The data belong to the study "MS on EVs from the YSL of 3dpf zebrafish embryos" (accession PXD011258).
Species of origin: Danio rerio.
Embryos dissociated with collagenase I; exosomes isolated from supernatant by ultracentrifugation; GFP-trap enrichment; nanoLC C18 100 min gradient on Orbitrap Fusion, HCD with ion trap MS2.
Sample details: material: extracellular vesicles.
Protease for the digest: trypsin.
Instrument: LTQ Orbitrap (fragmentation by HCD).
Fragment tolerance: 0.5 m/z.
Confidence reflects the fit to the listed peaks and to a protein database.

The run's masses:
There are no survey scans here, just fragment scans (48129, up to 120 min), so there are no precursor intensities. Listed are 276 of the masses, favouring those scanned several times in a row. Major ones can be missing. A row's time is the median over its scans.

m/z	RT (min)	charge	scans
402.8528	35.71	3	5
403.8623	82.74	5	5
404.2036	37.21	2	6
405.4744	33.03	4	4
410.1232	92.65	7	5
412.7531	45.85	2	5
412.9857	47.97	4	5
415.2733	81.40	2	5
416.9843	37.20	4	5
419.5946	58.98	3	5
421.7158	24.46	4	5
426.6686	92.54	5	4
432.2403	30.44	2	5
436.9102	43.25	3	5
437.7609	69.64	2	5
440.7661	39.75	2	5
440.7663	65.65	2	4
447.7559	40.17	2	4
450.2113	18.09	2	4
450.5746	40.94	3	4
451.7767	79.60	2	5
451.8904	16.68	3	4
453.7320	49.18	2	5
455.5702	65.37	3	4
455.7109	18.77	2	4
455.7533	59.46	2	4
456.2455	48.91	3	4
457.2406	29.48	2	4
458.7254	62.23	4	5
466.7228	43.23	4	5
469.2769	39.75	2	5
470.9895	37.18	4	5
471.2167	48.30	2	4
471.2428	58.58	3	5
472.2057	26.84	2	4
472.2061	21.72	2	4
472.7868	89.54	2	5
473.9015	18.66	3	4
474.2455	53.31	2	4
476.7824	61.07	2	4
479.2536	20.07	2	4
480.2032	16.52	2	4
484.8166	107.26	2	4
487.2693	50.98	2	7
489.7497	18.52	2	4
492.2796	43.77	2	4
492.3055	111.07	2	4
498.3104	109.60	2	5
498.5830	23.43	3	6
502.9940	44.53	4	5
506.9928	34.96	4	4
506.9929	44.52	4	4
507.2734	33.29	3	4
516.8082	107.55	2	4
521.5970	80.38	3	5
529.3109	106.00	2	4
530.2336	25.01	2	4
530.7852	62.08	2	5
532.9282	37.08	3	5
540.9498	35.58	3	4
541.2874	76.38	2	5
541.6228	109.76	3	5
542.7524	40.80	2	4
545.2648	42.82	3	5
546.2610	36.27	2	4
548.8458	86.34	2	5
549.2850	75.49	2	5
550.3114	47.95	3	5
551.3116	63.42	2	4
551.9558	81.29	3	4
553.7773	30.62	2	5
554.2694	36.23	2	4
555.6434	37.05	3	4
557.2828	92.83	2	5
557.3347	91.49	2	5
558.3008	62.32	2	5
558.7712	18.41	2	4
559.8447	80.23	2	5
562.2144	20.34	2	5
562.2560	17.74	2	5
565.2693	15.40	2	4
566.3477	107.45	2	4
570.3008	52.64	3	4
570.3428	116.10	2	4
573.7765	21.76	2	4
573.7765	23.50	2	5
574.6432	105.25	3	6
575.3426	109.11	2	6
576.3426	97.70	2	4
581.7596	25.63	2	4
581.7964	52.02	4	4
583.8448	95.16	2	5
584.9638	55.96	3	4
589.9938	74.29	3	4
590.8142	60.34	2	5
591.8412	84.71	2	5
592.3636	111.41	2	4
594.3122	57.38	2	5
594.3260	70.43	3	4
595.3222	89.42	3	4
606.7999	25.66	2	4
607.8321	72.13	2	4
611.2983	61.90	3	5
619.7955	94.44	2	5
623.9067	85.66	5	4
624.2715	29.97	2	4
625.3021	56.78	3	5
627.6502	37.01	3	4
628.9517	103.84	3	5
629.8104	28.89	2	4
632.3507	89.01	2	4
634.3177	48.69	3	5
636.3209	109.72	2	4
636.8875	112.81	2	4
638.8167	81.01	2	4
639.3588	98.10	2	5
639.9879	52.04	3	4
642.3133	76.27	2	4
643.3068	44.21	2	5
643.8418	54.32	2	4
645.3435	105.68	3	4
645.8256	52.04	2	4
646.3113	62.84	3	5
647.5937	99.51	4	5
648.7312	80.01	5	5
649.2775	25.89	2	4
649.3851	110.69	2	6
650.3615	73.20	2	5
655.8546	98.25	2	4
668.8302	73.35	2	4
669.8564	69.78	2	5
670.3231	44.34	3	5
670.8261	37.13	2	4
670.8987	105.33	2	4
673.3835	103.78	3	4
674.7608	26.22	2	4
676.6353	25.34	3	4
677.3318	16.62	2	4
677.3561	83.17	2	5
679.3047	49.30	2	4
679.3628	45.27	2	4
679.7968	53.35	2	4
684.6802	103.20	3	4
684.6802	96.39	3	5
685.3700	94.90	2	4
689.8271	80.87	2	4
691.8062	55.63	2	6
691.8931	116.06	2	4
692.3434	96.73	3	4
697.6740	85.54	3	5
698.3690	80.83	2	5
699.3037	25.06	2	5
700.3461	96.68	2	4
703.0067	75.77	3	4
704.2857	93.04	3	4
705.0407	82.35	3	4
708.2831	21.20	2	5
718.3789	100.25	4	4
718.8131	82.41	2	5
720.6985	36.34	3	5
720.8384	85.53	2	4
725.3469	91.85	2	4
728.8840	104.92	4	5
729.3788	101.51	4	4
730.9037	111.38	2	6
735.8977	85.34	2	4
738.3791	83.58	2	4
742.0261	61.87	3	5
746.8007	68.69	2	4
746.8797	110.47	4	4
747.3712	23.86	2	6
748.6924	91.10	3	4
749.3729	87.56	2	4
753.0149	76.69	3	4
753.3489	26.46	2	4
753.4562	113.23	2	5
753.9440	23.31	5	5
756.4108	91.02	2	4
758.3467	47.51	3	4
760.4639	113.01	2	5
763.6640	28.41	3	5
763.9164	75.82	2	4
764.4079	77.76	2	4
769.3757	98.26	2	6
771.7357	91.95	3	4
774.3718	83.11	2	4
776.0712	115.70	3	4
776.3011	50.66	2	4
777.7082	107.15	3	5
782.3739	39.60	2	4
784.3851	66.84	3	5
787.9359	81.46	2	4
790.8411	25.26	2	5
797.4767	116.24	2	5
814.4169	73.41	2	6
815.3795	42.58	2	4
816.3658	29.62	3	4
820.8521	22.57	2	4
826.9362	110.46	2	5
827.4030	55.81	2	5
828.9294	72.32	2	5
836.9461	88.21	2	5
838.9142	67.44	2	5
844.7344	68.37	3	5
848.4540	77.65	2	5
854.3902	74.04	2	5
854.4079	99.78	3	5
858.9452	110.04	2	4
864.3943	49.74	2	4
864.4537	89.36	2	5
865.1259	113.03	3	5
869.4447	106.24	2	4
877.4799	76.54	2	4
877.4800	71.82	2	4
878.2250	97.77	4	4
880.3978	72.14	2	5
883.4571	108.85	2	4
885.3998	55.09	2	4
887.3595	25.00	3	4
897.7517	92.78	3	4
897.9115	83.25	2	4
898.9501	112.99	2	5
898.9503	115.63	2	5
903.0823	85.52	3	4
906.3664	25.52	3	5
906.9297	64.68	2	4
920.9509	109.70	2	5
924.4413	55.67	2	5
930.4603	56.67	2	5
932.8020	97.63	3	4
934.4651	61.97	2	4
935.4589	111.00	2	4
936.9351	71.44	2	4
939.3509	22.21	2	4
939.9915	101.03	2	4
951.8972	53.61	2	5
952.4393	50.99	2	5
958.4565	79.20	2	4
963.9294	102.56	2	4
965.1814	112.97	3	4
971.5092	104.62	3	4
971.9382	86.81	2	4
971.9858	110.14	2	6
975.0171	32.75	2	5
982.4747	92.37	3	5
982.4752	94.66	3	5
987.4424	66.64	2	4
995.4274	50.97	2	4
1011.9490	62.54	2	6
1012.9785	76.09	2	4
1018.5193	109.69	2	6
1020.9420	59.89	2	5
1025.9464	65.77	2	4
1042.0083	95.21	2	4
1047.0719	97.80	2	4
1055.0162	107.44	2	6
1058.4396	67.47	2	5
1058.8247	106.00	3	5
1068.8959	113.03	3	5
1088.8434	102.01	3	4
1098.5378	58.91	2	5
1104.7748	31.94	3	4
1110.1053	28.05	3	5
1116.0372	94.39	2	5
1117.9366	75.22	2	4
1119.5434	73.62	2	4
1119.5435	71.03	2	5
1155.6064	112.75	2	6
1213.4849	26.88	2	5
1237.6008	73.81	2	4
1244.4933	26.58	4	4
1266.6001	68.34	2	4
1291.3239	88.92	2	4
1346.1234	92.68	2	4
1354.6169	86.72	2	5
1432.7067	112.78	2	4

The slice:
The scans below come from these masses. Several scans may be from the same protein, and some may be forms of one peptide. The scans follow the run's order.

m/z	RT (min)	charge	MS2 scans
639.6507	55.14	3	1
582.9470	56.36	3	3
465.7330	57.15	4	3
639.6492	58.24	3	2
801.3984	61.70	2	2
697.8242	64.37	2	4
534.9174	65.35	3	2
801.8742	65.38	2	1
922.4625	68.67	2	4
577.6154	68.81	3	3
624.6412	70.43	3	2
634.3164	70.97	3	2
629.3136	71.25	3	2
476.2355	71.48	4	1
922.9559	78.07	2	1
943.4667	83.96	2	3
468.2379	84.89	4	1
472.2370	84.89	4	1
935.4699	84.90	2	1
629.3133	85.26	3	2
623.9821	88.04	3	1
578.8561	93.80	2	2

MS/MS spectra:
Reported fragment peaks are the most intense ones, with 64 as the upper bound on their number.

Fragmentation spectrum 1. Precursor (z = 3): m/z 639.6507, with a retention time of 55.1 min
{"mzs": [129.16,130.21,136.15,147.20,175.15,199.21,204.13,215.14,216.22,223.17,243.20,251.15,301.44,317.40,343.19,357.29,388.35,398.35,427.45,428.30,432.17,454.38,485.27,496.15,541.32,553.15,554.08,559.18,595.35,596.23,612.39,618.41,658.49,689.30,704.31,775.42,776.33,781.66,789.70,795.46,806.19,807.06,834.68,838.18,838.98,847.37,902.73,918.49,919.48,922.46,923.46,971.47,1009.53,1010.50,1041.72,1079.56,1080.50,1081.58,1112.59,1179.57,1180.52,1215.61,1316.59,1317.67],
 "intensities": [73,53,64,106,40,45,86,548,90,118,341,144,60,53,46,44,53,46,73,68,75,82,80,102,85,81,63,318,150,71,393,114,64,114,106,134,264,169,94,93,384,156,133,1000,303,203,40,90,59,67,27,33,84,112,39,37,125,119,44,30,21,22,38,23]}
Marked peaks:
| m/z | ion |
|---|---|
| 147.20 | y1 +K |
| 541.32 | y4 +SH[Carbamidomethyl]I |
| 704.31 | y5 +Y |
| 775.42 | y6 +A |
| 922.46 | y7 +F |
| 1009.53 | y8 +S |
| 1080.50 | y9 +A |
| 1179.57 | y10 +V |
| 1316.59 | y11 +H |
| 789.70 | y13 2+ +NM[Oxidation] |
| 838.18 | y14 2+ +P |
| 559.18 | y14 3+ |
| 902.73 | y15 2+ +E |
| 243.20 | b2 +IE |
| 689.30 | b12 2+ |
| 129.16 | y1-H2O |
| 215.14 | a2 |
| 454.38 | y3 or b4 |
| 136.15 | imm Y |
| 923.46 | y7 iso1 |
| 1180.52 | y10 iso1 |
| 1317.67 | y11 iso1 |
Peptide: IEPNM[Oxidation]HVASFAYSH[Carbamidomethyl]IK
How sure: uncertain
Could also be: IEPNM[Oxidation]HVASFAYSHIK[Carbamidomethyl] [outside chance]
Positional isomers that this scan does not fully resolve.
Source protein: Vitellogenin 1 (vtg1, Q1LWN2), if the peptide is right

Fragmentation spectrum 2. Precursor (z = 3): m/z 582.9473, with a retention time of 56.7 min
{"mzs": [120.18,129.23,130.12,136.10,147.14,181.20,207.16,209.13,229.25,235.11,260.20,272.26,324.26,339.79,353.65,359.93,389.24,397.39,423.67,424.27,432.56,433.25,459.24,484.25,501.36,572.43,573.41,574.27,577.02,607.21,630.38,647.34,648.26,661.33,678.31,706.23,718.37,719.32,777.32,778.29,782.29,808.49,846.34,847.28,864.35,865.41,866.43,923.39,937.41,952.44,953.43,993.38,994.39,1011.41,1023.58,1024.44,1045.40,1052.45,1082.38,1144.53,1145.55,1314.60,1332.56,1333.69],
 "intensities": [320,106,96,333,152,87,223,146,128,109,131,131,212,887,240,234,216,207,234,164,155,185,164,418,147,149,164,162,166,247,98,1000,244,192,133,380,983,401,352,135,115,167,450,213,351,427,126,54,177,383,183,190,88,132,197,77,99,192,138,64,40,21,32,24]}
Marked peaks:
| m/z | ion |
|---|---|
| 147.14 | y1 +K |
| 260.20 | y2 +I |
| 484.25 | y4 +SH |
| 647.34 | y5 +Y |
| 324.26 | y5 2+ |
| 718.37 | y6 +A |
| 359.93 | y6 2+ |
| 865.41 | y7 +F |
| 952.44 | y8 +S |
| 1023.58 | y9 +A |
| 424.27 | y7-H2O 2+ |
| 209.13 | b2-H2O |
| 607.21 | b5-H2O |
| 706.23 | b6-H2O |
| 777.32 | b7-H2O |
| 389.24 | b7-H2O 2+ |
| 864.35 | b8-H2O |
| 1011.41 | b9-H2O |
| 1332.56 | b12-H2O |
| 630.38 | y11 2+ or y5-NH3 |
| 577.02 | precursor-H2O 3+ |
| 120.18 | imm F |
| 136.10 | imm Y |
| 648.26 | y5 iso1 |
| 719.32 | y6 iso1 |
| 778.29 | b7-H2O iso1 |
| 866.43 | y7 iso1 |
| 953.43 | y8 iso1 |
| 1024.44 | y9 iso1 |
| 1333.69 | b12-H2O iso1 |
Peptide: EPNM[Oxidation]HVASFAYSHIK
How sure: probable
Source protein: Vitellogenin 1 (vtg1, Q1LWN2)

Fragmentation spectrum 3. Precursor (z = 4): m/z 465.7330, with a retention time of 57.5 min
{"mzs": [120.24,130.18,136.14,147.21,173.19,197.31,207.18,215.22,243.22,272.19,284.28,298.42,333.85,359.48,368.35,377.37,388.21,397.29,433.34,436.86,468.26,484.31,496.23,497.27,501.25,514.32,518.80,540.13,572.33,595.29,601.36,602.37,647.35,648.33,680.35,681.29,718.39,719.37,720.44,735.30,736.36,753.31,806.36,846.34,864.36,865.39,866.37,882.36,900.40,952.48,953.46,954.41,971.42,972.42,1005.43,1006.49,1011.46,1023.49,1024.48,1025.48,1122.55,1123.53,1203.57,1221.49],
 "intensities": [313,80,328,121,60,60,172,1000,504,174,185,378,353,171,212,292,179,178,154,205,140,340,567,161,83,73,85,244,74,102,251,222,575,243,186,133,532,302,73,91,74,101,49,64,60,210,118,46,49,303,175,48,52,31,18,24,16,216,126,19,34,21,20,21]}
Relative to scan 2, this peptide measures about 113.08 Da heavier. The peaks in common include that scan's y1, y4, y5, y6, y7, y8 and y9.
Marked peaks:
| m/z | ion |
|---|---|
| 147.21 | y1 +K |
| 397.29 | y3 +HI |
| 484.31 | y4 +S |
| 647.35 | y5 +Y |
| 718.39 | y6 +A |
| 865.39 | y7 +F |
| 433.34 | y7 2+ |
| 952.48 | y8 +S |
| 1023.49 | y9 +A |
| 1122.55 | y10 +V |
| 540.13 | y14 3+ |
| 243.22 | b2 +IE |
| 601.36 | b5 +PNM[Oxidation] |
| 130.18 | y1-NH3 |
| 1006.49 | y9-NH3 |
| 215.22 | a2 |
| 120.24 | imm F |
| 136.14 | imm Y |
| 648.33 | y5 iso1 |
| 719.37 | y6 iso1 |
| 866.37 | y7 iso1 |
| 953.46 | y8 iso1 |
| 1024.48 | y9 iso1 |
| 1123.53 | y10 iso1 |
Peptide: IEPNM[Oxidation]HVASFAYSHIK
How sure: secure
Source protein: Vitellogenin 1 (vtg1, Q1LWN2)

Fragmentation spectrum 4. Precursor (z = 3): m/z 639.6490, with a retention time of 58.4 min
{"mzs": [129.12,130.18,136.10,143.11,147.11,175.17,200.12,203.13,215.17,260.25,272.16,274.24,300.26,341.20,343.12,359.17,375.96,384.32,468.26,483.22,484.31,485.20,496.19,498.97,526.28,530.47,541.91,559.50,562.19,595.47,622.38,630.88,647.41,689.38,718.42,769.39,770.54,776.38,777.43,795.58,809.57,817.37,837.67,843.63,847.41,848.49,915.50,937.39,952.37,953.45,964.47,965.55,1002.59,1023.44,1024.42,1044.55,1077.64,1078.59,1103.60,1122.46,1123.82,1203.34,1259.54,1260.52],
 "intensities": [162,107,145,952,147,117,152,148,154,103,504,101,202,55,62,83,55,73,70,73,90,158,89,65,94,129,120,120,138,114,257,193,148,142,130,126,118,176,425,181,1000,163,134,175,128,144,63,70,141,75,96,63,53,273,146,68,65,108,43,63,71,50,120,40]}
Compared with scan 3, this peptide measures about 57.02 Da heavier. Shared peaks include scan 3's y1, y4, y5, y6, y8, y9 and y10. Shifted by that mass: scan 3's b2 to 300.26.
Marked peaks:
| m/z | ion |
|---|---|
| 147.11 | y1 +K |
| 260.25 | y2 +I |
| 484.31 | y4 +SH |
| 647.41 | y5 +Y |
| 718.42 | y6 +A |
| 952.37 | y8 +SF |
| 1023.44 | y9 +A |
| 1122.46 | y10 +V |
| 562.19 | y10 2+ |
| 1259.54 | y11 +H |
| 809.57 | y14 2+ +PNM[Oxidation] |
| 300.26 | b2 +[Carbamidomethyl]-IE |
| 129.12 | y1-H2O |
| 847.41 | y7-H2O |
| 848.49 | y7-NH3 |
| 777.43 | b6-H2O |
| 143.11 | a1 |
| 272.16 | a2 |
| 136.10 | imm Y |
| 953.45 | y8 iso1 |
| 1024.42 | y9 iso1 |
| 1260.52 | y11 iso1 |
Peptide: [Carbamidomethyl]-IEPNM[Oxidation]HVASFAYSHIK
How sure: uncertain
Could also be: IE[Carbamidomethyl]PNM[Oxidation]HVASFAYSHIK [outside chance]
Positional isomers that this scan does not fully resolve.
Source protein: Vitellogenin 1 (vtg1, Q1LWN2), if the peptide is right

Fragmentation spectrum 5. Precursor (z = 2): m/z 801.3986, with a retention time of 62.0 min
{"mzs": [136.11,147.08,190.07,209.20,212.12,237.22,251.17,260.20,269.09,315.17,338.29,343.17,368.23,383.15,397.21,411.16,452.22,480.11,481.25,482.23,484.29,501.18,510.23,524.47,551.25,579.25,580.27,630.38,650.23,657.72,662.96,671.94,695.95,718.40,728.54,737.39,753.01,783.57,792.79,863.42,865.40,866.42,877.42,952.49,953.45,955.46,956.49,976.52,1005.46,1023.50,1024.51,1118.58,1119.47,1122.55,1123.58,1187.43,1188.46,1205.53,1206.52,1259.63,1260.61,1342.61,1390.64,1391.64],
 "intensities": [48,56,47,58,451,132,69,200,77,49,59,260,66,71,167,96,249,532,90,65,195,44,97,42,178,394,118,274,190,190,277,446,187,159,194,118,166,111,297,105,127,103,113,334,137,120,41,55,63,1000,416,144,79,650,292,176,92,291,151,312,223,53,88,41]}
Against scan 2, the neutral mass is about 145.04 Da lighter. Shared peaks include scan 2's y1, y2, y4, y6, y7, y8 and y9.
Marked peaks:
| m/z | ion |
|---|---|
| 147.08 | y1 +K |
| 260.20 | y2 +I |
| 397.21 | y3 +H |
| 484.29 | y4 +S |
| 718.40 | y6 +AY |
| 865.40 | y7 +F |
| 952.49 | y8 +S |
| 1023.50 | y9 +A |
| 1122.55 | y10 +V |
| 1259.63 | y11 +H |
| 1390.64 | y12 +M |
| 695.95 | y12 2+ |
| 753.01 | y13 2+ +N |
| 212.12 | b2 +PN |
| 343.17 | b3 +M |
| 480.11 | b4 +H |
| 579.25 | b5 +V |
| 650.23 | b6 +A |
| 737.39 | b7 +S |
| 955.46 | b9 +FA |
| 1118.58 | b10 +Y |
| 1205.53 | b11 +S |
| 1342.61 | b12 +H |
| 671.94 | b12 2+ |
| 728.54 | b13 2+ +I |
| 1005.46 | y9-H2O |
| 1187.43 | b11-H2O |
| 315.17 | a3 |
| 452.22 | a4 |
| 551.25 | a5 |
| 630.38 | y11 2+ or y5-NH3 |
| 136.11 | imm Y |
| 481.25 | b4 iso1 |
| 580.27 | b5 iso1 |
| 953.45 | y8 iso1 |
| 956.49 | b9 iso1 |
| 1024.51 | y9 iso1 |
| 1119.47 | b10 iso1 |
| 1123.58 | y10 iso1 |
| 1206.52 | b11 iso1 |
| 1260.61 | y11 iso1 |
| 1391.64 | y12 iso1 |
Peptide: PNMHVASFAYSHIK
How sure: secure
Source protein: Vitellogenin 1 (vtg1, Q1LWN2)

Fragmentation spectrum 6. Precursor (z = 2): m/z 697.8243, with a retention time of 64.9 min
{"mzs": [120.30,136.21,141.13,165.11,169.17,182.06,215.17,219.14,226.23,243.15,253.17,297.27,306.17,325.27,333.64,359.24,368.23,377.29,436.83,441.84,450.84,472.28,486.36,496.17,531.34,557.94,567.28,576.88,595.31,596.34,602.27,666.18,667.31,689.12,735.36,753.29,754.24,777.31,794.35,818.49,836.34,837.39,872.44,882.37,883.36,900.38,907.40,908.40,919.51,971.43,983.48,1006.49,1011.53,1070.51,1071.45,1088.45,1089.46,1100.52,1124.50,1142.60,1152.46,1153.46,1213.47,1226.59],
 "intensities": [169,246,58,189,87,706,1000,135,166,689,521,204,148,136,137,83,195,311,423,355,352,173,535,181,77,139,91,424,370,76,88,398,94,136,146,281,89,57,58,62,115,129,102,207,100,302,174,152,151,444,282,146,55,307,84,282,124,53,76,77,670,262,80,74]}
Against scan 3, this peptide measures about 465.27 Da lighter. Recurring here: that scan's b2. Moved by the same mass: scan 3's y5 to 182.06 (y1 here), y6 to 253.17 (y2 here).
Marked peaks:
| m/z | ion |
|---|---|
| 182.06 | y1 +Y |
| 253.17 | y2 +A |
| 794.35 | y7 |
| 1152.46 | y10 +PNM[Oxidation] |
| 576.88 | y10 2+ |
| 243.15 | b2 +IE |
| 837.39 | b7 |
| 1142.60 | b10 +ASF |
| 1213.47 | b11 +A |
| 777.31 | y7-NH3 |
| 1124.50 | b10-H2O |
| 215.17 | a2 |
| 689.12 | precursor-H2O 2+ |
| 120.30 | imm F |
| 136.21 | imm Y |
| 1153.46 | y10 iso1 |
Peptide: IEPNM[Oxidation]HVASFAY
How sure: probable
Could also be: IEP[Oxidation]NMHVASFAY [outside chance]
Positional isomers that this scan does not fully resolve.
Source protein: Vitellogenin 1 (vtg1, Q1LWN2)

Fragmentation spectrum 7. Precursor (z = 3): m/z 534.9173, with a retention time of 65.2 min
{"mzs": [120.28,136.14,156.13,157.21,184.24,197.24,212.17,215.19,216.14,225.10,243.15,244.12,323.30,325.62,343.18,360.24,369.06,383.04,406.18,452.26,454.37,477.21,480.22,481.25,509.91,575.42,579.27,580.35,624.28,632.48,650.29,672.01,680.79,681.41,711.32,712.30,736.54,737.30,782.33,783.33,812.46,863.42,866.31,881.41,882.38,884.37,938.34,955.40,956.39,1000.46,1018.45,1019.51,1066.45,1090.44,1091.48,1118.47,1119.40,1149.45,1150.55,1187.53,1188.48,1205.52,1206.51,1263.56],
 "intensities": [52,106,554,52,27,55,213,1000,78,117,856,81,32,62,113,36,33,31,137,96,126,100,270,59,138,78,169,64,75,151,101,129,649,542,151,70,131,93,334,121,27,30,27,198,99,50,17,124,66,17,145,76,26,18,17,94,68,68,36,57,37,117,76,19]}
Marked peaks:
| m/z | ion |
|---|---|
| 156.13 | y1 +H |
| 406.18 | y3 +YS |
| 477.21 | y4 +A |
| 624.28 | y5 +F |
| 711.32 | y6 +S |
| 782.33 | y7 +A |
| 881.41 | y8 +V |
| 1018.45 | y9 +H |
| 509.91 | y9 2+ |
| 1149.45 | y10 +M |
| 575.42 | y10 2+ |
| 1263.56 | y11 +N |
| 632.48 | y11 2+ |
| 863.42 | y8-H2O |
| 736.54 | y13-H2O 2+ |
| 215.19 | a2 |
| 225.10 | b2-H2O or y2-H2O |
| 243.15 | y2 or b2 |
| 454.37 | b4 or y12 3+ |
| 672.01 | b12-H2O 2+ or y12-H2O 2+ |
| 680.79 | y12 2+ or b12 2+ |
| 136.14 | imm Y |
| 712.30 | y6 iso1 |
| 783.33 | y7 iso1 |
| 882.38 | y8 iso1 |
| 1019.51 | y9 iso1 |
| 1150.55 | y10 iso1 |
Peptide: IEPNMHVASFAYSH
How sure: secure
Source protein: Vitellogenin 1 (vtg1, Q1LWN2)

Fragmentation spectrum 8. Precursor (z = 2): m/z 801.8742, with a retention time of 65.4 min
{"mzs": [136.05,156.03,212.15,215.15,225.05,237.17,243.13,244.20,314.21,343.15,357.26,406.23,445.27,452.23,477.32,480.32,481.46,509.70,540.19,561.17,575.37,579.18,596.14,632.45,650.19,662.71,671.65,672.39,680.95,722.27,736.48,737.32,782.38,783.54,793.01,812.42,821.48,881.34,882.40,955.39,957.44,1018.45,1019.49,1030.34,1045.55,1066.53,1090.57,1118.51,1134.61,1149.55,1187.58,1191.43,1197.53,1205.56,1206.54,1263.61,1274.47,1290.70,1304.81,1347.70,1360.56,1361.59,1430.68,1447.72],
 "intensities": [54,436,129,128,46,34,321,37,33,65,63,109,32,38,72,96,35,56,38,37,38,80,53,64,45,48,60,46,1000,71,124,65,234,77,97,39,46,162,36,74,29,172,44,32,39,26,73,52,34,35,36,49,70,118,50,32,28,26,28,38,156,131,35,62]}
The same neutral mass as scan 7, in a different charge state and at about the same time. Recurring here: that scan's y7, y8, y9, y9 2+, y10, y10 2+, y11 and y11 2+.
Marked peaks:
| m/z | ion |
|---|---|
| 156.03 | y1 +H |
| 406.23 | y3 +YS |
| 477.32 | y4 +A |
| 782.38 | y7 +ASF |
| 881.34 | y8 +V |
| 1018.45 | y9 +H |
| 509.70 | y9 2+ |
| 1149.55 | y10 +M |
| 575.37 | y10 2+ |
| 1263.61 | y11 +N |
| 632.45 | y11 2+ |
| 722.27 | b6 |
| 821.48 | b7 +V |
| 1197.53 | b11 |
| 1447.72 | b13 +YS |
| 736.48 | y13-H2O 2+ |
| 1430.68 | b13-NH3 |
| 215.15 | a2 |
| 243.13 | b2 or y2 |
| 680.95 | y12 2+ or b12 2+ |
| 1360.56 | y12 or b12 |
| 793.01 | precursor-H2O 2+ |
| 136.05 | imm Y |
| 783.54 | y7 iso1 |
| 882.40 | y8 iso1 |
| 1019.49 | y9 iso1 |
Peptide: IEPNMHVASFAYSH
How sure: secure
Source protein: Vitellogenin 1 (vtg1, Q1LWN2)

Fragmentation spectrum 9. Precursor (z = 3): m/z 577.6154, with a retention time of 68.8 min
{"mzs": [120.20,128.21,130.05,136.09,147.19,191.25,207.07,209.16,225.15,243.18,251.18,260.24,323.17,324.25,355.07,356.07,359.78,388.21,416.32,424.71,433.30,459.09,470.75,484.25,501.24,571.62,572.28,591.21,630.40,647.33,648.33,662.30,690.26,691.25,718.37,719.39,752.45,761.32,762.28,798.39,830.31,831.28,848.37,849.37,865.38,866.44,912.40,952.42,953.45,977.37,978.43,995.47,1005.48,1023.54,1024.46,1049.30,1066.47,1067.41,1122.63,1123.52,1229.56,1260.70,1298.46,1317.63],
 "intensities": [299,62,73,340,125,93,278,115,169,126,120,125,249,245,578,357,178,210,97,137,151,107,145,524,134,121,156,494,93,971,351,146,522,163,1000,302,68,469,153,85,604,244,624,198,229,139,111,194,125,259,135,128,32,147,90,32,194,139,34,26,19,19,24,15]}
Compared with scan 2, the neutral mass is about 16.00 Da lighter. The peaks in common include that scan's y2, y4, y5, y6, y6 2+, y7, y8 and y9.
Marked peaks:
| m/z | ion |
|---|---|
| 147.19 | y1 +K |
| 260.24 | y2 +I |
| 484.25 | y4 +SH |
| 647.33 | y5 +Y |
| 718.37 | y6 +A |
| 359.78 | y6 2+ |
| 865.38 | y7 +F |
| 433.30 | y7 2+ |
| 952.42 | y8 +S |
| 1023.54 | y9 +A |
| 1122.63 | y10 +V |
| 630.40 | y11 2+ +H |
| 355.07 | b6 2+ |
| 130.05 | y1-NH3 |
| 243.18 | y2-NH3 |
| 1005.48 | y9-H2O |
| 209.16 | b2-H2O |
| 323.17 | b3-H2O |
| 591.21 | b5-H2O |
| 690.26 | b6-H2O |
| 761.32 | b7-H2O |
| 1066.47 | b10-H2O |
| 1229.56 | b11-H2O |
| 1317.63 | b12-NH3 |
| 848.37 | b8-H2O or y7-NH3 |
| 571.62 | precursor-H2O 3+ |
| 136.09 | imm Y |
| 648.33 | y5 iso1 |
| 719.39 | y6 iso1 |
| 762.28 | b7-H2O iso1 |
| 953.45 | y8 iso1 |
| 1024.46 | y9 iso1 |
| 1067.41 | b10-H2O iso1 |
| 1123.52 | y10 iso1 |
Peptide: EPNMHVASFAYSHIK
How sure: secure
Source protein: Vitellogenin 1 (vtg1, Q1LWN2)

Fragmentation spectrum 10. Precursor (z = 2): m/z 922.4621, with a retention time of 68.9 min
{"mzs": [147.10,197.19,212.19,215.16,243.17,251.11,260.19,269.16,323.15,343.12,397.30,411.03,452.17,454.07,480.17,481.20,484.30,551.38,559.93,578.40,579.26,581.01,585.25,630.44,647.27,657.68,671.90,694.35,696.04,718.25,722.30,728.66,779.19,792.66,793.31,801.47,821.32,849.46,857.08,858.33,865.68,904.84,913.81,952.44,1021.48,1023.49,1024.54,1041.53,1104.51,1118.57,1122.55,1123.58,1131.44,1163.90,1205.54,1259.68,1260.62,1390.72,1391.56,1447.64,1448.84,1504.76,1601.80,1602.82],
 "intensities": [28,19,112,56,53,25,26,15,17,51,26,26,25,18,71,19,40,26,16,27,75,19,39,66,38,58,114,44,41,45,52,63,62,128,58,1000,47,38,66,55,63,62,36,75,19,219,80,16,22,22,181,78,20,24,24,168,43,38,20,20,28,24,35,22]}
Compared with scan 3, the neutral mass is about 15.99 Da lighter. Shared peaks include scan 3's y1, y3, y4, y5, y6, y8, y9 and y10. Shifted by that mass: scan 3's b5 to 585.25.
Marked peaks:
| m/z | ion |
|---|---|
| 147.10 | y1 +K |
| 260.19 | y2 +I |
| 397.30 | y3 +H |
| 484.30 | y4 +S |
| 647.27 | y5 +Y |
| 718.25 | y6 +A |
| 952.44 | y8 +SF |
| 1023.49 | y9 +A |
| 1122.55 | y10 +V |
| 1259.68 | y11 +H |
| 1390.72 | y12 +M |
| 696.04 | y12 2+ |
| 1504.76 | y13 +N |
| 1601.80 | y14 +P |
| 801.47 | y14 2+ |
| 585.25 | b5 |
| 722.30 | b6 +H |
| 821.32 | b7 +V |
| 1447.64 | b13 |
| 1104.51 | y10-H2O |
| 671.90 | b12-H2O 2+ |
| 215.16 | a2 |
| 694.35 | a6 |
| 792.66 | y14-H2O 2+ or b14 2+ |
| 1024.54 | y9 iso1 |
| 1123.58 | y10 iso1 |
| 1260.62 | y11 iso1 |
| 1391.56 | y12 iso1 |
| 1602.82 | y14 iso1 |
Peptide: IEPNMHVASFAYSHIK
How sure: secure
Source protein: Vitellogenin 1 (vtg1, Q1LWN2)

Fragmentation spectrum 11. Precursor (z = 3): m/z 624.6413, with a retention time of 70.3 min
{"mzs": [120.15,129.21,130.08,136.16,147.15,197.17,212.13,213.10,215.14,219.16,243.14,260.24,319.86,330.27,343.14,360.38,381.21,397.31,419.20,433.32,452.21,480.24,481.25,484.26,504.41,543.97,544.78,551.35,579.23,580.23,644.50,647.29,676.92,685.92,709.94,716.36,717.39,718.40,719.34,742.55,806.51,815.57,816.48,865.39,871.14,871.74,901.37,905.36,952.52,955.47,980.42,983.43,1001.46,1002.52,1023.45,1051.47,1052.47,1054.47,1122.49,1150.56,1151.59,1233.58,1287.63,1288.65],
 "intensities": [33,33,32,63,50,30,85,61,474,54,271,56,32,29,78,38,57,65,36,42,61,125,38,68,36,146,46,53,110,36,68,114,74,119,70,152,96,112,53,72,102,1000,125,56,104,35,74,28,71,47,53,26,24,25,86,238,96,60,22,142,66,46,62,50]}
Compared with scan 10, this peptide measures about 27.99 Da heavier. Recurring here: that scan's y1, y2, y3, y4, y5 and y6. Shifted by that mass, divided by the ion's charge: scan 10's y8 to 980.42, y9 to 1051.47, y10 to 1150.56, y11 to 1287.63, y12 2+ to 709.94.
Marked peaks:
| m/z | ion |
|---|---|
| 147.15 | y1 +K |
| 260.24 | y2 +I |
| 397.31 | y3 +H |
| 484.26 | y4 +S |
| 647.29 | y5 +Y |
| 718.40 | y6 +A |
| 865.39 | y7 +F |
| 433.32 | y7 2+ |
| 980.42 | y8 +S[Formyl] |
| 1051.47 | y9 +A |
| 1150.56 | y10 +V |
| 1287.63 | y11 +H |
| 644.50 | y11 2+ |
| 709.94 | y12 2+ +M |
| 815.57 | y14 2+ +PN |
| 543.97 | y14 3+ |
| 243.14 | b2 +IE |
| 504.41 | b9 2+ |
| 806.51 | y14-H2O 2+ |
| 871.14 | y15-H2O 2+ |
| 685.92 | b12-H2O 2+ |
| 215.14 | a2 |
| 120.15 | imm F |
| 136.16 | imm Y |
| 719.34 | y6 iso1 |
| 1052.47 | y9 iso1 |
| 1151.59 | y10 iso1 |
| 1288.65 | y11 iso1 |
Peptide: IEPNMHVAS[Formyl]FAYSHIK
How sure: probable
Source protein: Vitellogenin 1 (vtg1, Q1LWN2)

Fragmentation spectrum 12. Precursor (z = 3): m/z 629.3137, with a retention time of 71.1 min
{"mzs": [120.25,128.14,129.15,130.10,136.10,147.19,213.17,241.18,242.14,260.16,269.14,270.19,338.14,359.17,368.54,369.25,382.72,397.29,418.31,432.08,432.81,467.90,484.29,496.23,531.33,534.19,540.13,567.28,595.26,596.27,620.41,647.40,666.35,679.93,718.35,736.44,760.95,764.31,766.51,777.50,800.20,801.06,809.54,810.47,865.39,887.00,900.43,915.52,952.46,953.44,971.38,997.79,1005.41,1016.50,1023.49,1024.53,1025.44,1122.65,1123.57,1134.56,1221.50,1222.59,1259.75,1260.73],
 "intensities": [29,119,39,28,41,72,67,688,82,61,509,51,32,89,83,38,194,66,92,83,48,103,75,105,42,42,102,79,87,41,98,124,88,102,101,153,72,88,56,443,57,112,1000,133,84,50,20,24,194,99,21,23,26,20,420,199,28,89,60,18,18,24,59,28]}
Relative to scan 3, the neutral mass is about 26.02 Da heavier. Shared peaks include scan 3's y4, y5, y6, y7, y8, y9, y10 and y14 3+. Shifted by that mass: scan 3's b2 to 269.14.
Marked peaks:
| m/z | ion |
|---|---|
| 147.19 | y1 +K |
| 260.16 | y2 +I |
| 397.29 | y3 +H |
| 484.29 | y4 +S |
| 647.40 | y5 +Y |
| 718.35 | y6 +A |
| 865.39 | y7 +F |
| 952.46 | y8 +S |
| 1023.49 | y9 +A |
| 1122.65 | y10 +V |
| 1259.75 | y11 +H |
| 760.95 | y13 2+ +NM[Oxidation] |
| 809.54 | y14 2+ +P |
| 540.13 | y14 3+ |
| 269.14 | b2 +[Delta:H(2)C(2)]-IE |
| 764.31 | b6 |
| 382.72 | b6 2+ |
| 432.08 | b7 2+ +V |
| 620.41 | b11 2+ |
| 1221.50 | b11-H2O |
| 1222.59 | b11-NH3 |
| 736.44 | b13-H2O 2+ |
| 241.18 | a2 |
| 338.14 | a3 |
| 467.90 | b8 2+ or y8-H2O 2+ |
| 136.10 | imm Y |
| 953.44 | y8 iso1 |
| 1024.53 | y9 iso1 |
| 1123.57 | y10 iso1 |
| 1260.73 | y11 iso1 |
Peptide: [Delta:H(2)C(2)]-IEPNM[Oxidation]HVASFAYSHIK
How sure: favoured
Could also be: [Delta:H(2)C(2)]-IEP[Oxidation]NMHVASFAYSHIK [outside chance]
Positional isomers that this scan does not fully resolve.
Source protein: Vitellogenin 1 (vtg1, Q1LWN2), if the peptide is right

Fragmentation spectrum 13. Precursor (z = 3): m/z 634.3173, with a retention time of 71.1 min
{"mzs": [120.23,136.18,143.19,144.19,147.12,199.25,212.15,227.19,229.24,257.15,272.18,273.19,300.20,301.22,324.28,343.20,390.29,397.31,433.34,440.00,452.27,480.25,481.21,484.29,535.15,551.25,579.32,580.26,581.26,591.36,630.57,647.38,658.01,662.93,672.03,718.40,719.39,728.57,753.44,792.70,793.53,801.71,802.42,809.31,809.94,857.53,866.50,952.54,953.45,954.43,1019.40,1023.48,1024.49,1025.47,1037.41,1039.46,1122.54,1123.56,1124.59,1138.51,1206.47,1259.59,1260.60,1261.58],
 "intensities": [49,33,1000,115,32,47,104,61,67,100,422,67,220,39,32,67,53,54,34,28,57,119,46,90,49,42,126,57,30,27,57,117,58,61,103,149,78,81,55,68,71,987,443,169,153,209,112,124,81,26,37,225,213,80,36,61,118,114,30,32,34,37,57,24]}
Relative to scan 10, the neutral mass is about 57.02 Da heavier. The peaks in common include scan 10's y4, y5, y6, y8, y9, y10, y11 and y14 2+.
Marked peaks:
| m/z | ion |
|---|---|
| 147.12 | y1 +K |
| 484.29 | y4 +SHI |
| 647.38 | y5 +Y |
| 324.28 | y5 2+ |
| 718.40 | y6 +A |
| 433.34 | y7 2+ +F |
| 952.54 | y8 +S |
| 1023.48 | y9 +A |
| 1122.54 | y10 +V |
| 1259.59 | y11 +H |
| 630.57 | y11 2+ |
| 801.71 | y14 2+ +PNM |
| 300.20 | b2 +[Carbamidomethyl]-IE |
| 390.29 | b6 2+ |
| 143.19 | a1 |
| 272.18 | a2 |
| 120.23 | imm F |
| 136.18 | imm Y |
| 719.39 | y6 iso1 |
| 953.45 | y8 iso1 |
Peptide: [Carbamidomethyl]-IEPNMHVASFAYSHIK
How sure: uncertain
Could also be: IE[Carbamidomethyl]PNMHVASFAYSHIK [outside chance]
Positional isomers that this scan does not fully resolve.
Source protein: Vitellogenin 1 (vtg1, Q1LWN2), if the peptide is right

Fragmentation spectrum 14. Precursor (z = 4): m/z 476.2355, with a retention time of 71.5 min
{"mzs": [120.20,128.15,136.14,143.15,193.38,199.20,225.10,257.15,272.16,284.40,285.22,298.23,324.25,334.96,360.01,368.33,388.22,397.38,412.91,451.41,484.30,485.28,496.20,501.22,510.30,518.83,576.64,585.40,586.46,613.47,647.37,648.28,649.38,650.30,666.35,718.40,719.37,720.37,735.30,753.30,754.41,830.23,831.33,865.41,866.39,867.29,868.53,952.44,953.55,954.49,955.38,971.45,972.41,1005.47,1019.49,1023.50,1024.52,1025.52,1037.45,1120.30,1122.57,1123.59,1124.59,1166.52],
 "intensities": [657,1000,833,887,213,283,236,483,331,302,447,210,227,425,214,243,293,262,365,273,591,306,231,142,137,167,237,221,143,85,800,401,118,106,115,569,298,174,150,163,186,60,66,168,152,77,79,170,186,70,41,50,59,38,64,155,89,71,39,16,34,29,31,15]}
Relative to scan 3, the neutral mass is about 42.01 Da heavier. Recurring here: that scan's y3, y4, y5, y6, y7, y8, y9 and y10. Shifted by that mass: scan 3's b2 to 285.22.
Marked peaks:
| m/z | ion |
|---|---|
| 397.38 | y3 +HIK |
| 199.20 | y3 2+ |
| 484.30 | y4 +S |
| 647.37 | y5 +Y |
| 324.25 | y5 2+ |
| 718.40 | y6 +A |
| 360.01 | y6 2+ |
| 865.41 | y7 +F |
| 952.44 | y8 +S |
| 1023.50 | y9 +A |
| 1122.57 | y10 +V |
| 285.22 | b2 +[Acetyl]-IE |
| 143.15 | b2 2+ |
| 496.20 | b4 +PN |
| 1037.45 | b9 |
| 753.30 | b13 2+ |
| 1005.47 | y9-H2O |
| 1019.49 | b9-H2O |
| 510.30 | b9-H2O 2+ |
| 1166.52 | b10-H2O |
| 128.15 | a1 |
| 257.15 | a2 |
| 120.20 | imm F |
| 136.14 | imm Y |
| 648.28 | y5 iso1 |
| 719.37 | y6 iso1 |
| 1024.52 | y9 iso1 |
| 1123.59 | y10 iso1 |
Peptide: [Acetyl]-IEPNM[Oxidation]HVASFAYSHIK
How sure: favoured
Source protein: Vitellogenin 1 (vtg1, Q1LWN2), if the peptide is right

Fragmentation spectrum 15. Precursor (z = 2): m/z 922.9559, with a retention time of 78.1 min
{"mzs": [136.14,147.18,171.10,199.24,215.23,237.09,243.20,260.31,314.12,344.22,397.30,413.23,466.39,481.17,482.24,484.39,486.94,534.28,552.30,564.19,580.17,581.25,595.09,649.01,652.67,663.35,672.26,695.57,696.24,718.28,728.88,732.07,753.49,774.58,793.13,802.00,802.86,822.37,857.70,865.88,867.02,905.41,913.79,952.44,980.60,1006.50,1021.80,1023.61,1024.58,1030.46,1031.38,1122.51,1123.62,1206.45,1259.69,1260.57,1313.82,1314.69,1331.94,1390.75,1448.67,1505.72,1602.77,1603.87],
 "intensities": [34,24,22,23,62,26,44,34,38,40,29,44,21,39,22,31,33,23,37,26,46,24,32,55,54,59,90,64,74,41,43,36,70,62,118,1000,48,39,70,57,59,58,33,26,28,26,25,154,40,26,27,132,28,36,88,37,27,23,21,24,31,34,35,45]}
Relative to scan 10, this peptide measures about 0.99 Da heavier. Recurring here: that scan's y2, y3, y4, y6, y9, y10, y11 and y12.
Marked peaks:
| m/z | ion |
|---|---|
| 147.18 | y1 +K |
| 260.31 | y2 +I |
| 397.30 | y3 +H |
| 484.39 | y4 +S |
| 718.28 | y6 +AY |
| 1023.61 | y9 +ASF |
| 1122.51 | y10 +V |
| 1259.69 | y11 +H |
| 1390.75 | y12 +M |
| 1505.72 | y13 +N[Deamidated] |
| 753.49 | y13 2+ |
| 1602.77 | y14 +P |
| 802.00 | y14 2+ |
| 822.37 | b7 |
| 980.60 | b9 +AS |
| 1448.67 | b13 |
| 466.39 | y4-H2O |
| 1006.50 | y9-NH3 |
| 793.13 | y14-H2O 2+ |
| 672.26 | b12-H2O 2+ |
| 215.23 | a2 |
| 136.14 | imm Y |
| 1024.58 | y9 iso1 |
| 1123.62 | y10 iso1 |
| 1260.57 | y11 iso1 |
Peptide: IEPN[Deamidated]MHVASFAYSHIK
How sure: secure
Source protein: Vitellogenin 1 (vtg1, Q1LWN2)

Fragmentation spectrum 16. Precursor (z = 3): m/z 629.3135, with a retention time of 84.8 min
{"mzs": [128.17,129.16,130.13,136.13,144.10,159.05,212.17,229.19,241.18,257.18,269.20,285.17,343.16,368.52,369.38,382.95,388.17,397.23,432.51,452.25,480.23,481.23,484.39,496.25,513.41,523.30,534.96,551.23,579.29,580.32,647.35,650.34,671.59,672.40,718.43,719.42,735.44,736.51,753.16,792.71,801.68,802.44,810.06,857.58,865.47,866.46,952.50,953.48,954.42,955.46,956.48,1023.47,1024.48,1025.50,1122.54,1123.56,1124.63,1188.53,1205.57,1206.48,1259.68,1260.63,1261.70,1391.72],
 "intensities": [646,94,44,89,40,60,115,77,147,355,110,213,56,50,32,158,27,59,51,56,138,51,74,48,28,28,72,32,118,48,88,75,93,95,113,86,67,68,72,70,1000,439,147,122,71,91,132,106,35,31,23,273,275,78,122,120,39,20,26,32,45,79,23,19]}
Relative to scan 10, this peptide measures about 42.01 Da heavier. Recurring here: that scan's y4, y5, y6, y8, y9, y10, y11 and y14 2+.
Marked peaks:
| m/z | ion |
|---|---|
| 397.23 | y3 +HIK |
| 484.39 | y4 +S |
| 647.35 | y5 +Y |
| 718.43 | y6 +A |
| 865.47 | y7 +F |
| 952.50 | y8 +S |
| 1023.47 | y9 +A |
| 1122.54 | y10 +V |
| 1259.68 | y11 +H |
| 753.16 | y13 2+ +NM |
| 801.68 | y14 2+ +P |
| 285.17 | b2 +[Acetyl]-IE |
| 496.25 | b4 +PN |
| 382.95 | b6 2+ +MH |
| 128.17 | a1 |
| 257.18 | a2 |
| 136.13 | imm Y |
Peptide: [Acetyl]-IEPNMHVASFAYSHIK
How sure: probable
Source protein: Vitellogenin 1 (vtg1, Q1LWN2)

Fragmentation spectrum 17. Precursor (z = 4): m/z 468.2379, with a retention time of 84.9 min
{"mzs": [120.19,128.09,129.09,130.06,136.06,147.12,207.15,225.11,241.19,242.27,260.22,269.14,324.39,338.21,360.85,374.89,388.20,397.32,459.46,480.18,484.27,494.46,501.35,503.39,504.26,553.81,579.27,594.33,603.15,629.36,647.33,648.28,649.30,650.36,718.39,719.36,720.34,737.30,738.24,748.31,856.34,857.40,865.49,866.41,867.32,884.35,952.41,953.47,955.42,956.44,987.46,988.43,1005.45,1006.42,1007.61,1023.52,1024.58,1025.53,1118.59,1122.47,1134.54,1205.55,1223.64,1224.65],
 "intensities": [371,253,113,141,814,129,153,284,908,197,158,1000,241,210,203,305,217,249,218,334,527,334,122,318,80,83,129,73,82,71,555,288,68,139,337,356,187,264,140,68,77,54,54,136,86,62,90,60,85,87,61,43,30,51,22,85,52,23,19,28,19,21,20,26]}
Compared with scan 10, the neutral mass is about 26.01 Da heavier. The peaks in common include that scan's y2, y3, y4, y5, y6, y8, y9 and y10. Shifted by that mass: scan 10's b6 to 748.31.
Marked peaks:
| m/z | ion |
|---|---|
| 147.12 | y1 +K |
| 260.22 | y2 +I |
| 397.32 | y3 +H |
| 484.27 | y4 +S |
| 647.33 | y5 +Y |
| 324.39 | y5 2+ |
| 718.39 | y6 +A |
| 865.49 | y7 +F |
| 952.41 | y8 +S |
| 1023.52 | y9 +A |
| 1122.47 | y10 +V |
| 866.41 | y15 2+ |
| 269.14 | b2 +[Delta:H(2)C(2)]-IE |
| 480.18 | b4 +PN |
| 748.31 | b6 +MH |
| 1005.45 | b9 +VAS |
| 503.39 | b9 2+ |
| 1223.64 | b11 +FA |
| 737.30 | b13 2+ +YS |
| 130.06 | y1-NH3 |
| 629.36 | y5-H2O |
| 1006.42 | y9-NH3 |
| 594.33 | b5-NH3 |
| 987.46 | b9-H2O |
| 494.46 | b9-H2O 2+ |
| 1134.54 | b10-H2O |
| 1205.55 | b11-H2O |
| 241.19 | a2 |
| 338.21 | a3 |
| 374.89 | b6 2+ or y10 3+ |
| 120.19 | imm F |
| 136.06 | imm Y |
| 648.28 | y5 iso1 |
| 953.47 | y8 iso1 |
| 1007.61 | y9-NH3 iso1 |
| 1024.58 | y9 iso1 |
Peptide: [Delta:H(2)C(2)]-IEPNMHVASFAYSHIK
How sure: favoured
Source protein: Vitellogenin 1 (vtg1, Q1LWN2), if the peptide is right

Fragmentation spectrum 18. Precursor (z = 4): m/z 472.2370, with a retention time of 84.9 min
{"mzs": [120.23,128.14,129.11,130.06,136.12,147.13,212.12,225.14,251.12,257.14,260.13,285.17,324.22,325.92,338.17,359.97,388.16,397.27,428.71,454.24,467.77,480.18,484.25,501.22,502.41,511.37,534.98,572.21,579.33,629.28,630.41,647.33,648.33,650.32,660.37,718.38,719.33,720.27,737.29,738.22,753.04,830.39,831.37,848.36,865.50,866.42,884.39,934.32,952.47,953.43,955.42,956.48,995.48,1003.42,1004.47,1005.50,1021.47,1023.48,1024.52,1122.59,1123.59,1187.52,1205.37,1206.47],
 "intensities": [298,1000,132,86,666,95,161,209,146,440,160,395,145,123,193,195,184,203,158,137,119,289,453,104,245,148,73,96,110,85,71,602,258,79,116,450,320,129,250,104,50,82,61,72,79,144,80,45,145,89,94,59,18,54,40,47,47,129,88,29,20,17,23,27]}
Same neutral mass as scan 16, in a different charge state and at about the same time. Shared peaks include scan 16's y4, y5, y6, y7, y8, y9, y10 and y13 2+.
Marked peaks:
| m/z | ion |
|---|---|
| 147.13 | y1 +K |
| 260.13 | y2 +I |
| 397.27 | y3 +H |
| 484.25 | y4 +S |
| 647.33 | y5 +Y |
| 324.22 | y5 2+ |
| 718.38 | y6 +A |
| 359.97 | y6 2+ |
| 865.50 | y7 +F |
| 952.47 | y8 +S |
| 1023.48 | y9 +A |
| 1122.59 | y10 +V |
| 753.04 | y13 2+ +NMH |
| 285.17 | b2 +[Acetyl]-IE |
| 1021.47 | b9 |
| 511.37 | b9 2+ |
| 629.28 | y5-H2O |
| 848.36 | y7-NH3 |
| 1005.50 | y9-H2O |
| 1003.42 | b9-H2O |
| 128.14 | a1 |
| 257.14 | a2 |
| 502.41 | b9-H2O 2+ or y13 3+ |
| 136.12 | imm Y |
| 648.33 | y5 iso1 |
| 953.43 | y8 iso1 |
| 1024.52 | y9 iso1 |
| 1123.59 | y10 iso1 |
Peptide: [Acetyl]-IEPNMHVASFAYSHIK
How sure: favoured
Source protein: Vitellogenin 1 (vtg1, Q1LWN2), if the peptide is right

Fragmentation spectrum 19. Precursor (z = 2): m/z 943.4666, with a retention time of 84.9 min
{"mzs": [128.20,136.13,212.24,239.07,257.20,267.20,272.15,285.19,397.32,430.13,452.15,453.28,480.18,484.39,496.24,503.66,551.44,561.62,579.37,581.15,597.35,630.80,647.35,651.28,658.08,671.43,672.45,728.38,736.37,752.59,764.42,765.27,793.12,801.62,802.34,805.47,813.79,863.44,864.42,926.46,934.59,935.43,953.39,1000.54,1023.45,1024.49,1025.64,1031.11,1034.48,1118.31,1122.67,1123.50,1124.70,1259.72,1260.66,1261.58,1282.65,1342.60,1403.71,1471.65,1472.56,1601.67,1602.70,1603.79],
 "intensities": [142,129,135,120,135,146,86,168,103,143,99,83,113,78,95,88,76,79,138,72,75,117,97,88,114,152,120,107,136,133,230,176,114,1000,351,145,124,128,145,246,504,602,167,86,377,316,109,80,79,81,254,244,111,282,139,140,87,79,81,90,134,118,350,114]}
Same neutral mass as scan 16, in a different charge state and at about the same time. The peaks in common include that scan's b4, y3, y4, y5, y9, y10, y11 and y14 2+.
Marked peaks:
| m/z | ion |
|---|---|
| 397.32 | y3 +HIK |
| 484.39 | y4 +S |
| 647.35 | y5 +Y |
| 1023.45 | y9 |
| 1122.67 | y10 +V |
| 561.62 | y10 2+ |
| 1259.72 | y11 +H |
| 801.62 | y14 2+ +PNM |
| 285.19 | b2 +[Acetyl]-IE |
| 496.24 | b4 +PN |
| 764.42 | b6 +MH |
| 863.44 | b7 +V |
| 267.20 | b2-H2O |
| 1471.65 | b13-H2O |
| 128.20 | a1 |
| 257.20 | a2 |
| 736.37 | a6 |
| 136.13 | imm Y |
| 1260.66 | y11 iso1 |
Peptide: [Acetyl]-IEPNMHVASFAYSHIK
How sure: favoured
Source protein: Vitellogenin 1 (vtg1, Q1LWN2), if the peptide is right

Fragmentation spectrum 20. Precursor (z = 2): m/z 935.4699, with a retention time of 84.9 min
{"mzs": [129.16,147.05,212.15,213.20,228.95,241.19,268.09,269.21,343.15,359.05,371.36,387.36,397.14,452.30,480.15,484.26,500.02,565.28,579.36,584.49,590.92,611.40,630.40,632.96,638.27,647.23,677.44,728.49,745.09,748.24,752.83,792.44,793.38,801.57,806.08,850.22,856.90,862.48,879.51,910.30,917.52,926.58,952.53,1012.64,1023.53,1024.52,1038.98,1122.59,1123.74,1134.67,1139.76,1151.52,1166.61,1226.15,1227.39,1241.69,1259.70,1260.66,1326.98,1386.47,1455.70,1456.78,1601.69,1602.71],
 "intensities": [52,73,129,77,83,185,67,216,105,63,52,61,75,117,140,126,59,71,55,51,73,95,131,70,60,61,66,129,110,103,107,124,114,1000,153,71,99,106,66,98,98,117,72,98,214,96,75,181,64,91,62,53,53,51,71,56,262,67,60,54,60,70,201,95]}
Against scan 10, this peptide measures about 26.02 Da heavier. Shared peaks include scan 10's y4, y5, y8, y9, y10, y11, y14 and y14 2+. Shifted by that mass: scan 10's b5 to 611.40, b6 to 748.24.
Marked peaks:
| m/z | ion |
|---|---|
| 147.05 | y1 +K |
| 397.14 | y3 +HI |
| 484.26 | y4 +S |
| 647.23 | y5 +Y |
| 952.53 | y8 +SFA |
| 1023.53 | y9 +A |
| 1122.59 | y10 +V |
| 1259.70 | y11 +H |
| 752.83 | y13 2+ +NM |
| 1601.69 | y14 +P |
| 801.57 | y14 2+ |
| 269.21 | b2 +[Delta:H(2)C(2)]-IE |
| 480.15 | b4 +PN |
| 611.40 | b5 +M |
| 748.24 | b6 +H |
| 1386.47 | b12 |
| 806.08 | b14 2+ +SH |
| 862.48 | b15 2+ +I |
| 129.16 | y1-H2O |
| 1241.69 | y11-H2O |
| 792.44 | y14-H2O 2+ |
| 856.90 | y15-H2O 2+ |
| 1134.67 | b10-H2O |
| 1455.70 | b13-H2O |
| 1456.78 | b13-NH3 |
| 241.19 | a2 |
| 452.30 | a4 |
| 630.40 | y11 2+ or y5-NH3 |
| 926.58 | precursor-H2O 2+ |
| 1024.52 | y9 iso1 |
| 1123.74 | y10 iso1 |
| 1260.66 | y11 iso1 |
| 1602.71 | y14 iso1 |
Peptide: [Delta:H(2)C(2)]-IEPNMHVASFAYSHIK
How sure: probable
Source protein: Vitellogenin 1 (vtg1, Q1LWN2)

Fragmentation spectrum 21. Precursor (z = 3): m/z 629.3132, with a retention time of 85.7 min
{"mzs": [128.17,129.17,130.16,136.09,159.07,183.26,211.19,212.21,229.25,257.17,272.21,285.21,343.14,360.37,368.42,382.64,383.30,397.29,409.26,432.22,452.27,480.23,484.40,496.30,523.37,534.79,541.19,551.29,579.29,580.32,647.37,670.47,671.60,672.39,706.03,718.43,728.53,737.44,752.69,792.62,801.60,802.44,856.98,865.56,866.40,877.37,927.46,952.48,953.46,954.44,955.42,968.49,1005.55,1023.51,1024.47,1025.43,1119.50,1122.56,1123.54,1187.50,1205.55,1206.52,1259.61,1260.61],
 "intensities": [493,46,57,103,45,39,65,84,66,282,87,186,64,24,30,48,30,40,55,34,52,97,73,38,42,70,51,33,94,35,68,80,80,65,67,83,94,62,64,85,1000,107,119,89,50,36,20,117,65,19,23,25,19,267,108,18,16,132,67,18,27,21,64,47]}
Same precursor as scan 16. Recurring here: that scan's y5, y6, y7, y8, y9, y10, y11 and y14 2+.
Marked peaks:
| m/z | ion |
|---|---|
| 397.29 | y3 +HIK |
| 484.40 | y4 +S |
| 647.37 | y5 +Y |
| 718.43 | y6 +A |
| 865.56 | y7 +F |
| 952.48 | y8 +S |
| 1023.51 | y9 +A |
| 1122.56 | y10 +V |
| 1259.61 | y11 +H |
| 801.60 | y14 2+ +PNM |
| 285.21 | b2 +[Acetyl]-IE |
| 496.30 | b4 +PN |
| 432.22 | b7 2+ +MHV |
| 130.16 | y1-NH3 |
| 792.62 | y14-H2O 2+ |
| 856.98 | y15-H2O 2+ |
| 128.17 | a1 |
| 257.17 | a2 |
| 136.09 | imm Y |
| 866.40 | y7 iso1 |
| 953.46 | y8 iso1 |
| 1024.47 | y9 iso1 |
| 1123.54 | y10 iso1 |
| 1260.61 | y11 iso1 |
Peptide: [Acetyl]-IEPNMHVASFAYSHIK
How sure: probable
Source protein: Vitellogenin 1 (vtg1, Q1LWN2)

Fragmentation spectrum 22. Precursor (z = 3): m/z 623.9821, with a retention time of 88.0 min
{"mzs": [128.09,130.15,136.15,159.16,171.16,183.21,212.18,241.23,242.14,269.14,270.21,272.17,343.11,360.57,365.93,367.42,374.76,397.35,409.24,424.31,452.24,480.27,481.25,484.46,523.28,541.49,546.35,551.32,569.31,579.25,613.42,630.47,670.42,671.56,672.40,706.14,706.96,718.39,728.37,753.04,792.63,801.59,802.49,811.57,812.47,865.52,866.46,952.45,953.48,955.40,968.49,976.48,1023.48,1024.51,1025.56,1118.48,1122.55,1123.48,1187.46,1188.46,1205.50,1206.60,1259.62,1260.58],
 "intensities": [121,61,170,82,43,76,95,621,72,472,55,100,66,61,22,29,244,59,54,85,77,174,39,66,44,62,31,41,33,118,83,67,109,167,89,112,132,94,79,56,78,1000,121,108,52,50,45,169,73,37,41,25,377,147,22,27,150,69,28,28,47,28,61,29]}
The same neutral mass as scan 20, in a different charge state, but 3 min later. The peaks in common include scan 20's b4, y3, y8, y9, y10, y11, y13 2+ and y14 2+.
Marked peaks:
| m/z | ion |
|---|---|
| 397.35 | y3 +HIK |
| 718.39 | y6 +AYS |
| 865.52 | y7 +F |
| 952.45 | y8 +S |
| 1023.48 | y9 +A |
| 1122.55 | y10 +V |
| 1259.62 | y11 +H |
| 630.47 | y11 2+ |
| 753.04 | y13 2+ +NM |
| 801.59 | y14 2+ +P |
| 269.14 | b2 +[Delta:H(2)C(2)]-IE |
| 480.27 | b4 +PN |
| 374.76 | b6 2+ +MH |
| 424.31 | b7 2+ +V |
| 130.15 | y1-NH3 |
| 728.37 | b13-H2O 2+ |
| 241.23 | a2 |
| 452.24 | a4 |
| 136.15 | imm Y |
| 481.25 | b4 iso1 |
| 953.48 | y8 iso1 |
| 1024.51 | y9 iso1 |
| 1123.48 | y10 iso1 |
| 1260.58 | y11 iso1 |
Peptide: [Delta:H(2)C(2)]-IEPNMHVASFAYSHIK
How sure: probable
Source protein: Vitellogenin 1 (vtg1, Q1LWN2)

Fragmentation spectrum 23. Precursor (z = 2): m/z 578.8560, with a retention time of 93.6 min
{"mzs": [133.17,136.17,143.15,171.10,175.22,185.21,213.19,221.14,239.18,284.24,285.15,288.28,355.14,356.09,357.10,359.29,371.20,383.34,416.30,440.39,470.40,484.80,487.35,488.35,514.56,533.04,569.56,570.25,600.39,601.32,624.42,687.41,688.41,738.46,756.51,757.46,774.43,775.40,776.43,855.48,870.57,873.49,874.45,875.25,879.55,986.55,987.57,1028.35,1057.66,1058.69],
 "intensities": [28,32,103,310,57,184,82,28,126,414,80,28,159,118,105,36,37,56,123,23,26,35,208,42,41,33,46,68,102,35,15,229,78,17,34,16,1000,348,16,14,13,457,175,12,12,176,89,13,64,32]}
Marked peaks:
| m/z | ion |
|---|---|
| 175.22 | y1 +R |
| 288.28 | y2 +L |
| 359.29 | y3 +A |
| 416.30 | y4 +G |
| 487.35 | y5 +A |
| 600.39 | y6 +L |
| 687.41 | y7 +S |
| 774.43 | y8 +S |
| 873.49 | y9 +V |
| 986.55 | y10 +L |
| 1057.66 | y11 +A |
| 171.10 | b2 +VA |
| 284.24 | b3 +L |
| 383.34 | b4 +V |
| 470.40 | b5 +S |
| 756.51 | y8-H2O |
| 855.48 | y9-H2O |
| 484.80 | y10-H2O 2+ |
| 143.15 | a2 |
| 355.14 | a4 |
| 488.35 | y5 iso1 |
| 601.32 | y6 iso1 |
| 688.41 | y7 iso1 |
| 775.40 | y8 iso1 |
| 874.45 | y9 iso1 |
| 987.57 | y10 iso1 |
| 1058.69 | y11 iso1 |
Peptide: VALVSSLAGALR
How sure: secure
Source protein: Vitellogenin 1 (vtg1, Q1LWN2)

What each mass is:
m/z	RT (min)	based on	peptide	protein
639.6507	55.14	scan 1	IEPNM[Oxidation]HVASFAYSH[Carbamidomethyl]IK (only a guess)	vtg1, if the peptide is right
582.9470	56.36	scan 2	EPNM[Oxidation]HVASFAYSHIK	vtg1
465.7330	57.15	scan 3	IEPNM[Oxidation]HVASFAYSHIK	vtg1
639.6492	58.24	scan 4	[Carbamidomethyl]-IEPNM[Oxidation]HVASFAYSHIK (uncertain)	vtg1, if the peptide is right
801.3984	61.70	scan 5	PNMHVASFAYSHIK	vtg1
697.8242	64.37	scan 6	IEPNM[Oxidation]HVASFAY (site uncertain)	vtg1
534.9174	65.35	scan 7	IEPNMHVASFAYSH	vtg1
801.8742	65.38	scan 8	IEPNMHVASFAYSH	vtg1
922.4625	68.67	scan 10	IEPNMHVASFAYSHIK	vtg1
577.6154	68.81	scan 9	EPNMHVASFAYSHIK	vtg1
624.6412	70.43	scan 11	IEPNMHVAS[Formyl]FAYSHIK	vtg1
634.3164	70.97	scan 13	[Carbamidomethyl]-IEPNMHVASFAYSHIK (uncertain)	vtg1, if the peptide is right
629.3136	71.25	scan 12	[Delta:H(2)C(2)]-IEPNM[Oxidation]HVASFAYSHIK (uncertain)	vtg1, if the peptide is right
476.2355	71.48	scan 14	[Acetyl]-IEPNM[Oxidation]HVASFAYSHIK (uncertain)	vtg1, if the peptide is right
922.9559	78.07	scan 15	IEPN[Deamidated]MHVASFAYSHIK	vtg1
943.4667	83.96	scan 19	[Acetyl]-IEPNMHVASFAYSHIK (uncertain)	vtg1, if the peptide is right
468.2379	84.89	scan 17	[Delta:H(2)C(2)]-IEPNMHVASFAYSHIK (uncertain)	vtg1, if the peptide is right
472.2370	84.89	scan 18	[Acetyl]-IEPNMHVASFAYSHIK (uncertain)	vtg1, if the peptide is right
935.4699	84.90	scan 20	[Delta:H(2)C(2)]-IEPNMHVASFAYSHIK	vtg1
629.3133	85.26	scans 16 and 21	[Acetyl]-IEPNMHVASFAYSHIK	vtg1
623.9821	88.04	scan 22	[Delta:H(2)C(2)]-IEPNMHVASFAYSHIK	vtg1
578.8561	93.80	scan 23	VALVSSLAGALR	vtg1

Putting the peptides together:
- Scans 2, 3, 5, 6, 7, 8, 9, 10, 11, 15, 16, 20, 21, 22 and 23: 6 peptides of Vitellogenin 1 (vtg1, Q1LWN2). These scans cover residues 565-592 of its 1362 residues. Scans 1, 4, 12, 13, 14, 17, 18 and 19 may belong here too.